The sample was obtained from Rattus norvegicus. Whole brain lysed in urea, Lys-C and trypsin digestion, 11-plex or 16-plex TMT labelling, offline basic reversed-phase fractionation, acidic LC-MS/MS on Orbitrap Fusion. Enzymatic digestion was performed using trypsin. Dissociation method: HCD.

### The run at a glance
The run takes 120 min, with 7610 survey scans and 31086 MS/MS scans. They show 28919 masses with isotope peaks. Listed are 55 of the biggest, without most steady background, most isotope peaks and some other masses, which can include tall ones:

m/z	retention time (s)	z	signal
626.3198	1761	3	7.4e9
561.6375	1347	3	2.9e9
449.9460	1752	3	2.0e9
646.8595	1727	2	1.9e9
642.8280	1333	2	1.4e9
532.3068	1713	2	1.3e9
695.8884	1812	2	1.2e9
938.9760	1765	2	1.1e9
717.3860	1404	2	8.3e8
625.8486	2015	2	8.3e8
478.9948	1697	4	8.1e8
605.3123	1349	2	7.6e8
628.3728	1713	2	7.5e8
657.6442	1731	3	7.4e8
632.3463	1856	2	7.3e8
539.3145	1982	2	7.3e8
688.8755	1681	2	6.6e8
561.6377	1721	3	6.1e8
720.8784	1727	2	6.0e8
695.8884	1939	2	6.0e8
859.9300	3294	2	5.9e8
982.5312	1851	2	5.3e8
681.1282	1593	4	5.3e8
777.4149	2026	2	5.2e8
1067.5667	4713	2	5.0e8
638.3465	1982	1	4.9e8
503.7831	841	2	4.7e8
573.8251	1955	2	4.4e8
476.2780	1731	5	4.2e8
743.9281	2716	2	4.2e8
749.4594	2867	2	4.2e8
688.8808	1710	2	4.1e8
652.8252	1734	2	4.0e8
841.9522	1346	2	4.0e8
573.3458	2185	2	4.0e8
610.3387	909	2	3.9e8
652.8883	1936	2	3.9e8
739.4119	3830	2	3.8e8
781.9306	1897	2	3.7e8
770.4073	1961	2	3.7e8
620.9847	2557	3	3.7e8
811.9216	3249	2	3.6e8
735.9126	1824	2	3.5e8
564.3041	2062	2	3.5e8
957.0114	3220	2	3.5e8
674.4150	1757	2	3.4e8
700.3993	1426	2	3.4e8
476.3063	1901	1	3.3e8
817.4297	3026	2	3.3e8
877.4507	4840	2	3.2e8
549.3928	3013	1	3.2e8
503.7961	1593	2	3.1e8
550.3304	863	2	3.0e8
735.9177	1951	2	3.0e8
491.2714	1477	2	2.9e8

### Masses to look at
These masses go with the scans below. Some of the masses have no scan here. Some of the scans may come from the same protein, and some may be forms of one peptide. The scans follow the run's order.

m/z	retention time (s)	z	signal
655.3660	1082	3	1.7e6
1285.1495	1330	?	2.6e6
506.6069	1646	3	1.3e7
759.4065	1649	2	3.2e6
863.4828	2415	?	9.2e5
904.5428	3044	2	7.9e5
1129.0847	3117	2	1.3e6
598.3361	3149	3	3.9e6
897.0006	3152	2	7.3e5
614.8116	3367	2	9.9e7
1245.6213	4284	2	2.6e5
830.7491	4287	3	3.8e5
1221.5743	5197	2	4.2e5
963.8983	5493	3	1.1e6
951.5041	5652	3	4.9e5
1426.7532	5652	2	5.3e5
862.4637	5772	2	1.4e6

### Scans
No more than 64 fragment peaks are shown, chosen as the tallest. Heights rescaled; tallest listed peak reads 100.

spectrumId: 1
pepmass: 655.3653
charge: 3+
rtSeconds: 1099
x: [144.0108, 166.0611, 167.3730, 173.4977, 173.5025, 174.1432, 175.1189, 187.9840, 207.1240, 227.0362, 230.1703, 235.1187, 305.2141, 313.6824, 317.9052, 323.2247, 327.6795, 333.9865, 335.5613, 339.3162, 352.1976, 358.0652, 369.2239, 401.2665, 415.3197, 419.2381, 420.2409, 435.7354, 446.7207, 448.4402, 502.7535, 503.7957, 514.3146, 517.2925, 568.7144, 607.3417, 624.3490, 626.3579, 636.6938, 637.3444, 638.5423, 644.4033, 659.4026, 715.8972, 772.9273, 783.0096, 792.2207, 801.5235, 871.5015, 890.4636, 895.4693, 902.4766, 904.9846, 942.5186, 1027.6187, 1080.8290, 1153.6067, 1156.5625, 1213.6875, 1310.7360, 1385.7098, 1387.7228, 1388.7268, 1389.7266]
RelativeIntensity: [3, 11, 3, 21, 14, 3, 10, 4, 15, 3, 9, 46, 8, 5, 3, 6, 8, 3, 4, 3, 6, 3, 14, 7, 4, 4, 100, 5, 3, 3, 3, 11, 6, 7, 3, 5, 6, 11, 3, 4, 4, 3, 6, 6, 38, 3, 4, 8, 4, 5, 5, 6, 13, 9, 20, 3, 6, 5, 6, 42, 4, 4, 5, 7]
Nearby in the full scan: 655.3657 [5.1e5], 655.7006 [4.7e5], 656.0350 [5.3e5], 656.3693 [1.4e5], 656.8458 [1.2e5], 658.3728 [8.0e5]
Best match: (+304.21)-DPHPGEPEK(+304.21)PPR
Estimated probability: 99%
Fragment matches:
175.1189	y1
207.1240	internal-PH-CO
235.1187	internal-PH
305.2141	tag ion
327.6795	b3 2+
352.1976	y3-NH3
369.2239	y3
401.2665	y4 2+
420.2409	b1
514.3146	y6 2+
517.2925	b2
607.3417	y8 2+
626.3579	a3
659.4026	internal-PEK(+304.21)
772.9273	y11 2+
801.5235	y4
942.5186	internal-PGEPEK(+304.21)
1027.6187	y6
1213.6875	y8
1310.7360	y9

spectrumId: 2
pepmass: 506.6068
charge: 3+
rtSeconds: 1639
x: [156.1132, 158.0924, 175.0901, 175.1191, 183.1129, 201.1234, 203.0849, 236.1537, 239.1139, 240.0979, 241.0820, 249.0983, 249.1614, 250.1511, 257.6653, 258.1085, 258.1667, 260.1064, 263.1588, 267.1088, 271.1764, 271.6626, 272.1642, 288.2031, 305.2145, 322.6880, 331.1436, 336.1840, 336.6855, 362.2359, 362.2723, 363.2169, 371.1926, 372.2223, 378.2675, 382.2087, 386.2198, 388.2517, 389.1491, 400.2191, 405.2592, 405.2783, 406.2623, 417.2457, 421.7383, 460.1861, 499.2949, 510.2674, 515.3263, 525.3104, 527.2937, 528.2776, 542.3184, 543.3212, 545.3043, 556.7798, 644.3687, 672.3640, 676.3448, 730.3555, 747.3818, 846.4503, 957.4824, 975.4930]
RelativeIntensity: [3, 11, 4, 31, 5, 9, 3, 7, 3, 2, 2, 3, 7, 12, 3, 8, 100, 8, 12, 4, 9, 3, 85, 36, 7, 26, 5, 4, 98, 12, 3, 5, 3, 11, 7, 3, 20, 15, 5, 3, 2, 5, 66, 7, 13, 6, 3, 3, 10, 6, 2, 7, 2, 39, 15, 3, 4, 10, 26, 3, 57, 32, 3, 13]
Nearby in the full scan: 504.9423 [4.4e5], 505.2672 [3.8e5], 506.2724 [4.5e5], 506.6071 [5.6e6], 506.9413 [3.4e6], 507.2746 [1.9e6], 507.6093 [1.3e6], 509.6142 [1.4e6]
Best match: (+304.21)-THEVAMQELR
Estimated probability: 99%
Fragment matches:
158.0924	y1-NH3
175.0901	internal-AM-CO
175.1191	y1
203.0849	internal-AM
239.1139	internal-HE-CO
240.0979	internal-QE-H2O
249.0983	internal-HE-H2O
258.1085	internal-QE
260.1064	internal-MQ
263.1588	b2-H2O 2+
267.1088	internal-HE
271.1764	y2-NH3
272.1642	b2 2+
288.2031	y2
305.2145	tag ion
331.1436	internal-AMQ
336.6855	b3 2+
371.1926	internal-QEL
378.2675	a1
386.2198	b4 2+
389.1491	internal-MQE
400.2191	y3-NH3
406.2623	b1
417.2457	y3
421.7383	b5 2+
460.1861	internal-AMQE
515.3263	a2
525.3104	b2-H2O
527.2937	y4-H2O
528.2776	y4-NH3
543.3212	b2
545.3043	y4
556.7798	y9 2+
644.3687	a3
672.3640	b3
676.3448	y5
730.3555	y6-NH3
747.3818	y6
846.4503	y7
957.4824	y8-H2O
975.4930	y8

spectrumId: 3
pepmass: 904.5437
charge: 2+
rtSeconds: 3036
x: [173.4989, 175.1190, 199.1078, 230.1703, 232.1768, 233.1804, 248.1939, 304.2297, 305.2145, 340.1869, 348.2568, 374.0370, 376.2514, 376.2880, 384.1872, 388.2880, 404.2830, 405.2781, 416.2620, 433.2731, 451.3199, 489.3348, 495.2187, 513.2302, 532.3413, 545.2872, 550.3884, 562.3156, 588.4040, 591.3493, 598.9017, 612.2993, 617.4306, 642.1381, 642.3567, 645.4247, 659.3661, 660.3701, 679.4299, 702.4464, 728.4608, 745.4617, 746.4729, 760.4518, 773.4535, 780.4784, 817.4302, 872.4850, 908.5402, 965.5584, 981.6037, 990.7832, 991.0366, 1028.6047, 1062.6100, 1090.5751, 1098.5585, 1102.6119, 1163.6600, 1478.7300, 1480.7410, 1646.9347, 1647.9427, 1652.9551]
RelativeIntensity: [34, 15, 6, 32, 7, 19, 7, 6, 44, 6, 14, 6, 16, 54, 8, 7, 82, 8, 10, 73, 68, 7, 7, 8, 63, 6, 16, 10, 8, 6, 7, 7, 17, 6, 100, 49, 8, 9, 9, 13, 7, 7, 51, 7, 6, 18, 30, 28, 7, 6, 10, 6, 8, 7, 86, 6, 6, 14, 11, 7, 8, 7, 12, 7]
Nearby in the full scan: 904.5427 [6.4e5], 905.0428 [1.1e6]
Best match: (+304.21)-VQLTPGQTEVK(+304.21)
Estimated probability: 99%
Fragment matches:
199.1078	internal-TP
305.2145	tag ion
376.2880	a1
384.1872	internal-TPGQ
404.2830	b1
451.3199	y1
513.2302	internal-PGQTE
532.3413	b2
550.3884	y2
612.2993	internal-PGQTEV
617.4306	a3
645.4247	b3
679.4299	y3
728.4608	b4-H2O
746.4729	b4
780.4784	y4
908.5402	y5
965.5584	y6
1028.6047	b7
1062.6100	y7
1163.6600	y8

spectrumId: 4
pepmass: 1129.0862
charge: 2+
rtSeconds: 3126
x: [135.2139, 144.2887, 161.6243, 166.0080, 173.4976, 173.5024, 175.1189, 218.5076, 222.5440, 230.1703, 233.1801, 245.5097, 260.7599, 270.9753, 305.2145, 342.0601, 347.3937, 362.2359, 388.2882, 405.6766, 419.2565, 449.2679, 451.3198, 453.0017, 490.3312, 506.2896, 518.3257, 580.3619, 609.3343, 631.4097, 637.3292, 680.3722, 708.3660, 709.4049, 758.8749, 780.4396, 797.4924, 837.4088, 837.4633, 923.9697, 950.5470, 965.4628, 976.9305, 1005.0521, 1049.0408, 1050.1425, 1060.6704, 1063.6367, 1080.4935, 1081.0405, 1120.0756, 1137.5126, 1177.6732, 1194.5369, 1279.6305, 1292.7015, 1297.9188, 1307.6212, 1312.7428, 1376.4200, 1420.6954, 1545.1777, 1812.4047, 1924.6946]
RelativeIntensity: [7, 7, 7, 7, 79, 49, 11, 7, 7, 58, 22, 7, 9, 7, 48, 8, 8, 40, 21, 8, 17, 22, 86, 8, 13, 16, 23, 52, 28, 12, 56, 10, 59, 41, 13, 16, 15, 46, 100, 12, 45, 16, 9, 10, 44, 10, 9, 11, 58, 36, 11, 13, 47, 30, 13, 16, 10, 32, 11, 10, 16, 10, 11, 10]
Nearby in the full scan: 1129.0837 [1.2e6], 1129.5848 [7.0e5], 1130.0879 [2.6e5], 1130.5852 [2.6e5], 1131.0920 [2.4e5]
Best match: (+304.21)-GSGMAEQDGGLIGAEEK(+304.21)
Estimated probability: 99%
Fragment matches:
305.2145	tag ion
362.2359	b1
449.2679	b2
451.3198	y1
506.2896	b3
580.3619	y2
609.3343	a4
637.3292	b4
680.3722	a5
708.3660	b5
709.4049	y3
780.4396	y4
837.4088	b6
837.4633	y5
950.5470	y6
965.4628	b7
1063.6367	y7
1080.4935	b8
1120.0756	precursor-H2O 2+
1137.5126	b9
1177.6732	y9
1194.5369	b10
1279.6305	a11
1292.7015	y10
1307.6212	b11
1420.6954	b12

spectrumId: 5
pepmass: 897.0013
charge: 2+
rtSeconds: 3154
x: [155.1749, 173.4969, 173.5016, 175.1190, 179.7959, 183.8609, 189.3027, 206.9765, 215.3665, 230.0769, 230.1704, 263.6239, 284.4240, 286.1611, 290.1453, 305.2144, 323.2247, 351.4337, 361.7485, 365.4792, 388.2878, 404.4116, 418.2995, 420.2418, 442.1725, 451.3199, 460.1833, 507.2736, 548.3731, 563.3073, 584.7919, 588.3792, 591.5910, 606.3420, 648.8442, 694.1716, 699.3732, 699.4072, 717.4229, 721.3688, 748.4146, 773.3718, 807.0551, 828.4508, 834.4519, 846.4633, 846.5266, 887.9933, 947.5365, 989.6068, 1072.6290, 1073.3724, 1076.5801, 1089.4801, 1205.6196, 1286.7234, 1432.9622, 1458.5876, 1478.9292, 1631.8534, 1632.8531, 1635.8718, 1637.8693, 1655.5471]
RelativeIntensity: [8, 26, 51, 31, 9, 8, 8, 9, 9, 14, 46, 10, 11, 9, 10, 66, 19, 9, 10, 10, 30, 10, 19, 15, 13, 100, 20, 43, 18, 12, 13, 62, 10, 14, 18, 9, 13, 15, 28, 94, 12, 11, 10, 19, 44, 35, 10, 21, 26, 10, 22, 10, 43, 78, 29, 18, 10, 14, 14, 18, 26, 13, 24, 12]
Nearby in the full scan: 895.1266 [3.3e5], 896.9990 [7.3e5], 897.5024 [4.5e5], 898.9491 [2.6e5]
Best match: (+304.21)-SDVDLLEEHK(+304.21)
Estimated probability: 99%
Fragment matches:
305.2144	tag ion
451.3199	y1
507.2736	b2
588.3792	y2
606.3420	b3
699.4072	y3-H2O
717.4229	y3
721.3688	b4
828.4508	y4-H2O
834.4519	b5
846.4633	y4
887.9933	precursor-H2O 2+
947.5365	b6
1072.6290	y6
1076.5801	b7
1205.6196	b8
1286.7234	y8

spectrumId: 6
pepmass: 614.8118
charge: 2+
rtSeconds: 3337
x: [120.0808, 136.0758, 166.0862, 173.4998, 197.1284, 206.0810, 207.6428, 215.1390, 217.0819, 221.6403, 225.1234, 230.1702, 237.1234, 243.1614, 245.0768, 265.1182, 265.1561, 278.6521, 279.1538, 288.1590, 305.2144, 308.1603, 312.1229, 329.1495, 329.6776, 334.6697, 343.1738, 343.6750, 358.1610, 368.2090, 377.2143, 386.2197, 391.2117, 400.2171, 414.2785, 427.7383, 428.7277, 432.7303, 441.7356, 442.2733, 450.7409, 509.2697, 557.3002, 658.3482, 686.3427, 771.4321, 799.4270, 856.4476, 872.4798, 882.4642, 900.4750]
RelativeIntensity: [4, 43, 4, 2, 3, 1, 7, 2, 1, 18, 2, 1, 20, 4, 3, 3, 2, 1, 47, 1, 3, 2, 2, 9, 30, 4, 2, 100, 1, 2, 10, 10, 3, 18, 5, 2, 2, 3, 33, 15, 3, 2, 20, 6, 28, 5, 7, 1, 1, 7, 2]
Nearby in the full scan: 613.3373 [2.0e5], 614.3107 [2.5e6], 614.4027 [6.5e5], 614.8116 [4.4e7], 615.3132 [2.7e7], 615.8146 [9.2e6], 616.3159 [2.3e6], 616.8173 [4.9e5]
Best match: (+304.21)-HDELTYF
Estimated probability: 99%
Fragment matches:
120.0808	imm. F
136.0758	imm. Y
166.0862	y1
197.1284	internal-LT-H2O
215.1390	internal-LT
217.0819	internal-DE-CO
237.1234	internal-TY-CO
245.0768	internal-DE
265.1182	internal-TY
305.2144	tag ion
329.1495	y2
358.1610	internal-DEL
391.2117	b4-H2O 2+
400.2171	b4 2+
414.2785	a1
441.7356	b5-H2O 2+
442.2733	b1
450.7409	b5 2+
557.3002	b2
658.3482	a3
686.3427	b3
771.4321	a4
799.4270	b4
872.4798	a5
882.4642	b5-H2O
900.4750	b5

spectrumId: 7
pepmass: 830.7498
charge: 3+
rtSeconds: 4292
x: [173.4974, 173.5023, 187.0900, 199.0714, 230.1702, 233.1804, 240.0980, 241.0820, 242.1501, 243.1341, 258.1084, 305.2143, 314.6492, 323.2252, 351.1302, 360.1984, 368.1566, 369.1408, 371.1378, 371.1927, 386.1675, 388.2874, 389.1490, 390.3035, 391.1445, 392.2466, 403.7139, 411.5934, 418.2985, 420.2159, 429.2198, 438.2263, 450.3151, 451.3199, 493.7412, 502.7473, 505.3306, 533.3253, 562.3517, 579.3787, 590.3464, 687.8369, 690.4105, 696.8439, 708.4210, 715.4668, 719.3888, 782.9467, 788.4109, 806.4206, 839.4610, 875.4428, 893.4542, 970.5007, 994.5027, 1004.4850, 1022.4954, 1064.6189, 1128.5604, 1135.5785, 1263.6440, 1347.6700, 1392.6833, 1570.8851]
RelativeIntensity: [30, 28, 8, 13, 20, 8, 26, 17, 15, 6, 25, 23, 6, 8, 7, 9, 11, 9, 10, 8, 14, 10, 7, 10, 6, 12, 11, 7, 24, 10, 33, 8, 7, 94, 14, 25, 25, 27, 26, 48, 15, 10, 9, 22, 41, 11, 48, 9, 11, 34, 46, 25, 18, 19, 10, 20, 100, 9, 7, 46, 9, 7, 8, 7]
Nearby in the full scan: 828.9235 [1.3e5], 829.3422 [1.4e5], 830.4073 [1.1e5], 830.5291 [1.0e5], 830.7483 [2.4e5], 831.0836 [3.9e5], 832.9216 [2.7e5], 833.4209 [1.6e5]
Best match: (+304.21)-LDGESSELQEQMMEQK(+304.21)
Estimated probability: 99%
Fragment matches:
240.0980	internal-QE-H2O
242.1501	internal-LQ
243.1341	internal-EL
258.1084	internal-QE
305.2143	tag ion
368.1566	internal-QEQ-H2O
371.1378	internal-EQM-H2O
371.1927	internal-ELQ
386.1675	internal-QEQ
389.1490	internal-EQM
390.3035	a1
391.1445	internal-QMM
418.2985	b1
451.3199	y1
505.3306	a2
533.3253	b2
562.3517	a3
579.3787	y2
590.3464	b3
690.4105	y3-H2O
708.4210	y3
719.3888	b4
788.4109	b5-H2O
806.4206	b5
839.4610	y4
875.4428	b6-H2O
893.4542	b6
970.5007	y5
994.5027	a7
1004.4850	b7-H2O
1022.4954	b7
1135.5785	b8
1263.6440	b9
1392.6833	b10

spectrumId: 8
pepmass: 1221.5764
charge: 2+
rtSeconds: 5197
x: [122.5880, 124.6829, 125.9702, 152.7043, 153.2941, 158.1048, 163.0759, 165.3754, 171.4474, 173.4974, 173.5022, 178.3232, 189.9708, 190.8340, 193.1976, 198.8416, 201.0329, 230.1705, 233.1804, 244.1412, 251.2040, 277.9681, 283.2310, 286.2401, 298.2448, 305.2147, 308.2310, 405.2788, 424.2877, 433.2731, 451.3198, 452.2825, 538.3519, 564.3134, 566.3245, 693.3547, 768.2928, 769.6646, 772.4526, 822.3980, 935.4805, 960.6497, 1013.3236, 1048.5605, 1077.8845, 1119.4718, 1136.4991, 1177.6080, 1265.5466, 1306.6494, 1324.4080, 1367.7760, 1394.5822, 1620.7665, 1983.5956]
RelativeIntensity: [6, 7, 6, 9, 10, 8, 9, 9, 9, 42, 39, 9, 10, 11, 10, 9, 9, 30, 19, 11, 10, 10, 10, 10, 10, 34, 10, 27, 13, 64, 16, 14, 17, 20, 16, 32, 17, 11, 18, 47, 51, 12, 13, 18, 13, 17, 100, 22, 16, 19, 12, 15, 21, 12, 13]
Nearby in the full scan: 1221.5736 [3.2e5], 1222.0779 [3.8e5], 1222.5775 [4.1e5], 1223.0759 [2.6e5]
Best match: (+304.21)-QMEELIEEPGLTC(+57.02)C(+57.02)IC(+57.02)R
Estimated probability: 99%
Fragment matches:
305.2147	tag ion
405.2788	a1
433.2731	b1
564.3134	b2
693.3547	b3
768.2928	y5
822.3980	b4
935.4805	b5
1048.5605	b6
1119.4718	y9-NH3
1136.4991	y9
1177.6080	b7
1265.5466	y10
1306.6494	b8
1394.5822	y11

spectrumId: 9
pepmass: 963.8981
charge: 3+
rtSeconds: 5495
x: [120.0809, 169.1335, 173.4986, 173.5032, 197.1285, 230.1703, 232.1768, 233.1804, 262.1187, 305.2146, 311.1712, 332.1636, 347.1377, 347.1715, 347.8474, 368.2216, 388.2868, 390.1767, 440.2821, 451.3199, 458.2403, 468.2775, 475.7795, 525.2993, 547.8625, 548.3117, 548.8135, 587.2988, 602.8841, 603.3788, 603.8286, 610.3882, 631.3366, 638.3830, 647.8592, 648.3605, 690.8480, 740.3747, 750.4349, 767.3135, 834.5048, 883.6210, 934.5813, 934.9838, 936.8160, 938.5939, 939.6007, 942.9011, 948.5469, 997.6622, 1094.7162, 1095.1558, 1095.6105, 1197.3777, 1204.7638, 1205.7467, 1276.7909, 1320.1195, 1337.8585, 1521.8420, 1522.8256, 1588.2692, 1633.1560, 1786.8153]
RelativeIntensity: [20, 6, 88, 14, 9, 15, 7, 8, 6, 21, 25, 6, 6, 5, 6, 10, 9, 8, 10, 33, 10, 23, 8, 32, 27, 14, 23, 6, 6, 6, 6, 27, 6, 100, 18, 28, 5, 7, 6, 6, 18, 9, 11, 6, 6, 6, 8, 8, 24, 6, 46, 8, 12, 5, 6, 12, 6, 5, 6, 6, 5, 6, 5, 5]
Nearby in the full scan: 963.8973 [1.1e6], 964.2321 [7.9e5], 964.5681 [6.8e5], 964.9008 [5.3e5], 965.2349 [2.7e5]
Best match: (+304.21)-YGLPVNFQAM(+15.99)LLQPNK(+304.21)K(+304.21)
Estimated probability: 99%
Fragment matches:
120.0809	imm. F
169.1335	internal-PV-CO
197.1285	internal-PV
262.1187	internal-NF
305.2146	tag ion
311.1712	internal-PVN
332.1636	internal-AM(+15.99)L
347.1377	internal-QAM(+15.99)
347.1715	internal-FQA
390.1767	internal-NFQ
440.2821	a1
451.3199	y1
458.2403	internal-PVNF
468.2775	b1
525.2993	b2
547.8625	y4 2+
603.3788	y5-NH3 2+
610.3882	a3
638.3830	b3
834.5048	b5
883.6210	y2
948.5469	b6
997.6622	y3
1094.7162	y4
1095.6105	b7
1205.7467	y5-NH3

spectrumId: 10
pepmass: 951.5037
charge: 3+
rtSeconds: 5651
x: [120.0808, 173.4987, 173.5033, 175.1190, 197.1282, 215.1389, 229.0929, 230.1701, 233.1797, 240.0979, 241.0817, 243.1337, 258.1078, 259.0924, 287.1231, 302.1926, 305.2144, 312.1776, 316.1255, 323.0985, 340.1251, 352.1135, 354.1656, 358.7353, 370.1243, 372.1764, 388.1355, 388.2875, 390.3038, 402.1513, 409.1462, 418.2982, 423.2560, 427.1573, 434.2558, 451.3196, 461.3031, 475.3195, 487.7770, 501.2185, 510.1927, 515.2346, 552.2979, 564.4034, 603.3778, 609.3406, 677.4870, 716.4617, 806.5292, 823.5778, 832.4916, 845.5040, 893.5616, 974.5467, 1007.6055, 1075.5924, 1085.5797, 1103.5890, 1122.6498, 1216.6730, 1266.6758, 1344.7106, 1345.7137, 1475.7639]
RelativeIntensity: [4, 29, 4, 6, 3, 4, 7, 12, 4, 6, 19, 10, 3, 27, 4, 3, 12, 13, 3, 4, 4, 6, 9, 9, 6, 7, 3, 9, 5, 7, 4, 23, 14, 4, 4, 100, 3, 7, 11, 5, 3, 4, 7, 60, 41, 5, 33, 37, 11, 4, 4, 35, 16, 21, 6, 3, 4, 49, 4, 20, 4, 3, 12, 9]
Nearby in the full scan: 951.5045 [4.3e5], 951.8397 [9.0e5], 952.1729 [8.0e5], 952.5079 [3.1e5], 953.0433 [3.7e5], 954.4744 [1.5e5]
Best match: (+304.21)-LGQLEEELEEEQNNSELLK(+304.21)
Estimated probability: 99%
Fragment matches:
215.1389	internal-LE-CO
229.0929	internal-NN
240.0979	internal-EQ-H2O
241.0817	internal-EE-H2O
243.1337	internal-LE
258.1078	internal-EQ
259.0924	internal-EE
305.2144	tag ion
316.1255	internal-NNS
354.1656	internal-LEE-H2O
370.1243	internal-EEE-H2O
372.1764	internal-LEE
388.1355	internal-EEE
390.3038	a1
418.2982	b1
451.3196	y1
475.3195	b2
501.2185	internal-LEEE
564.4034	y2
603.3778	b3
677.4870	y3
716.4617	b4
806.5292	y4
845.5040	b5
893.5616	y5
974.5467	b6
1007.6055	y6
1075.5924	a7
1085.5797	b7-H2O
1103.5890	b7
1216.6730	b8
1345.7137	b9

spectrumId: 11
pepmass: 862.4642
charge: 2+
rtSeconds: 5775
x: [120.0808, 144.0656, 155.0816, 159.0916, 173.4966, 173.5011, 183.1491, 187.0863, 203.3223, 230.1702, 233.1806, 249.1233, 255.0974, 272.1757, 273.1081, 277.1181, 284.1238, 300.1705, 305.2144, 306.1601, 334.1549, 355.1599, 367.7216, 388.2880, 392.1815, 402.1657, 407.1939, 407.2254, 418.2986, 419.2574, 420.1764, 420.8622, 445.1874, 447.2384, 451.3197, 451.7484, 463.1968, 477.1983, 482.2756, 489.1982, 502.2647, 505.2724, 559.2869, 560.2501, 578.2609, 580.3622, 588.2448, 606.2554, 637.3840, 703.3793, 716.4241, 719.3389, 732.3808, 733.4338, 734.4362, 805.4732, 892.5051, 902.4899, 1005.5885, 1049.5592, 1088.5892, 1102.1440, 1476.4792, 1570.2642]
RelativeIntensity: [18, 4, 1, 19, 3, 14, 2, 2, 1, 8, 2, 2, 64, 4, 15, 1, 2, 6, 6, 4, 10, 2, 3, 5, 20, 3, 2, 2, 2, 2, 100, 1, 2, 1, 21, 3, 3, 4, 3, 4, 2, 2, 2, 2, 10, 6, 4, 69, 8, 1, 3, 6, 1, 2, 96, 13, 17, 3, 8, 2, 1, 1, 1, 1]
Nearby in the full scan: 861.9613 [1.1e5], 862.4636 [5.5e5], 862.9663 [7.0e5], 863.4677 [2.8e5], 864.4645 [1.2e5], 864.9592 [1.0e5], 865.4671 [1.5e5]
Best match: (+42.01)-TEFWLISAPGEK(+304.21)
Estimated probability: 99%
Fragment matches:
120.0808	imm. F
144.0656	b1
155.0816	internal-PG
159.0916	imm. W
249.1233	internal-EF-CO
255.0974	b2-H2O
272.1757	internal-WL-CO
273.1081	b2
277.1181	internal-EF
284.1238	internal-PGE
300.1705	internal-WL
305.2144	tag ion
306.1601	internal-FW-CO
334.1549	internal-FW
355.1599	internal-APGE
392.1815	a3
402.1657	b3-H2O
420.1764	b3
445.1874	internal-EFW-H2O
447.2384	internal-FWL
451.3197	y1
463.1968	internal-EFW
578.2609	a4
580.3622	y2
588.2448	b4-H2O
606.2554	b4
637.3840	y3
716.4241	y4-H2O
719.3389	b5
734.4362	y4
805.4732	y5
892.5051	y6
1005.5885	y7

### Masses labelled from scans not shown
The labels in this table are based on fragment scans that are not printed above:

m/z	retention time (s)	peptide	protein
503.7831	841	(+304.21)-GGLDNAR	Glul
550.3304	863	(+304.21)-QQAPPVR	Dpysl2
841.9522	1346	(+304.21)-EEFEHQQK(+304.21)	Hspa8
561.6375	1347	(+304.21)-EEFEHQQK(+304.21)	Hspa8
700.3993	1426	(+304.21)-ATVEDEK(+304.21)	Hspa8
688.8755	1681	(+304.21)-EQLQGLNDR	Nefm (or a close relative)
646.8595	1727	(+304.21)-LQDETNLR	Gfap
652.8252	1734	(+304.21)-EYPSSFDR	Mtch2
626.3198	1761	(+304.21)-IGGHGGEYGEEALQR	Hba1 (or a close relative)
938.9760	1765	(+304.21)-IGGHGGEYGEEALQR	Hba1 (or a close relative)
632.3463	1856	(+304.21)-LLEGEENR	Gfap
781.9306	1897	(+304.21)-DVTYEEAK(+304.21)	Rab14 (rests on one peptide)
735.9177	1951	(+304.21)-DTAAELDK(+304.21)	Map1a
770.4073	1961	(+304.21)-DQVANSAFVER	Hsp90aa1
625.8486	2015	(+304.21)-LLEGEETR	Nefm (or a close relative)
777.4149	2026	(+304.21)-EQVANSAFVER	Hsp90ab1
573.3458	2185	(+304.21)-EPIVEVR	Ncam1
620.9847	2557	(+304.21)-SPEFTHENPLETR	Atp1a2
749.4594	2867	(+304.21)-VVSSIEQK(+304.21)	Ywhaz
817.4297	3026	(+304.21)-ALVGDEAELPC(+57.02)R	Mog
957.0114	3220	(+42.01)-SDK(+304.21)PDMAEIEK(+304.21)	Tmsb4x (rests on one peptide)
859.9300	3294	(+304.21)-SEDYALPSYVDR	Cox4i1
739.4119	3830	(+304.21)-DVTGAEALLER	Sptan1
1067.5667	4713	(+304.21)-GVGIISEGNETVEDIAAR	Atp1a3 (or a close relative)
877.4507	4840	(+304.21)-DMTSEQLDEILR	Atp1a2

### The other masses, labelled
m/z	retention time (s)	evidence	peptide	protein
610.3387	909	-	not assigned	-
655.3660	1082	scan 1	(+304.21)-DPHPGEPEK(+304.21)PPR	Myef2
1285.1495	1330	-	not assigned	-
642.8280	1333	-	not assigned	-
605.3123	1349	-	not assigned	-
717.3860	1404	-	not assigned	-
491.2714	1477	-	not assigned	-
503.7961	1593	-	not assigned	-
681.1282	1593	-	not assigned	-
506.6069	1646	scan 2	(+304.21)-THEVAMQELR	Myh14
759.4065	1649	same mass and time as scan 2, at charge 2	(+304.21)-THEVAMQELR	Myh14
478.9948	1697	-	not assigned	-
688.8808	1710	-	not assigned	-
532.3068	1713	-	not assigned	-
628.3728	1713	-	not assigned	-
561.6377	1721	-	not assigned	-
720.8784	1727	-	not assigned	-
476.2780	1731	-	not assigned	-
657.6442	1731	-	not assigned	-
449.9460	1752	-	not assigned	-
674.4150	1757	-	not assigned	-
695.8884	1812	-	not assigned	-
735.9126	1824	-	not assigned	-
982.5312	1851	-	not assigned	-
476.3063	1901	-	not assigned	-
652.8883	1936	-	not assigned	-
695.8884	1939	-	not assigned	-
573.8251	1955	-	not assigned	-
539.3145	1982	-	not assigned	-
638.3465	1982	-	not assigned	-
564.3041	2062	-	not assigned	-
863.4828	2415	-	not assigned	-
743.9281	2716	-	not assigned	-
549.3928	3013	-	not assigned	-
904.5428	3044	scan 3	(+304.21)-VQLTPGQTEVK(+304.21)	Ubr4
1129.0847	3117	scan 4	(+304.21)-GSGMAEQDGGLIGAEEK(+304.21)	Aplp2
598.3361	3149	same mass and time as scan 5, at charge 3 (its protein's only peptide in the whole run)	(+304.21)-SDVDLLEEHK(+304.21)	Daam2 (rests on one peptide)
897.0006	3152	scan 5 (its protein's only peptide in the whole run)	(+304.21)-SDVDLLEEHK(+304.21)	Daam2 (rests on one peptide)
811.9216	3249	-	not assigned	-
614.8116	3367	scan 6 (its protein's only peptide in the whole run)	(+304.21)-HDELTYF	Cstb (rests on one peptide)
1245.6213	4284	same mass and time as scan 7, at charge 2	(+304.21)-LDGESSELQEQMMEQK(+304.21)	Myh14
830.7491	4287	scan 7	(+304.21)-LDGESSELQEQMMEQK(+304.21)	Myh14
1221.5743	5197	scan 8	(+304.21)-QMEELIEEPGLTC(+57.02)C(+57.02)IC(+57.02)R	Ubr4
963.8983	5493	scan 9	(+304.21)-YGLPVNFQAM(+15.99)LLQPNK(+304.21)K(+304.21)	Atp6v1c1
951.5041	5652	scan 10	(+304.21)-LGQLEEELEEEQNNSELLK(+304.21)	Myh14
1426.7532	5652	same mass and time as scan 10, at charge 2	(+304.21)-LGQLEEELEEEQNNSELLK(+304.21)	Myh14
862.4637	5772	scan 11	(+42.01)-TEFWLISAPGEK(+304.21)	Atp6v1c1

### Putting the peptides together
- Scans 2, 7 and 10: 3 peptides of Myosin heavy chain 14 (Myh14, A0A8I6A9A3). These scans cover residues 1122-1137, 1251-1260 and 1800-1818 of its 2041 residues.
- Scans 3 and 8: 2 peptides of E3 ubiquitin-protein ligase UBR4 (Ubr4, Q2TL32). These scans cover residues 3629-3639 and 4837-4853 of its 5194 residues.
- Scans 9 and 11: 2 peptides of V-type proton ATPase subunit C 1 (Atp6v1c1, Q5FVI6). These scans cover residues 2-13 and 310-326 of its 382 residues.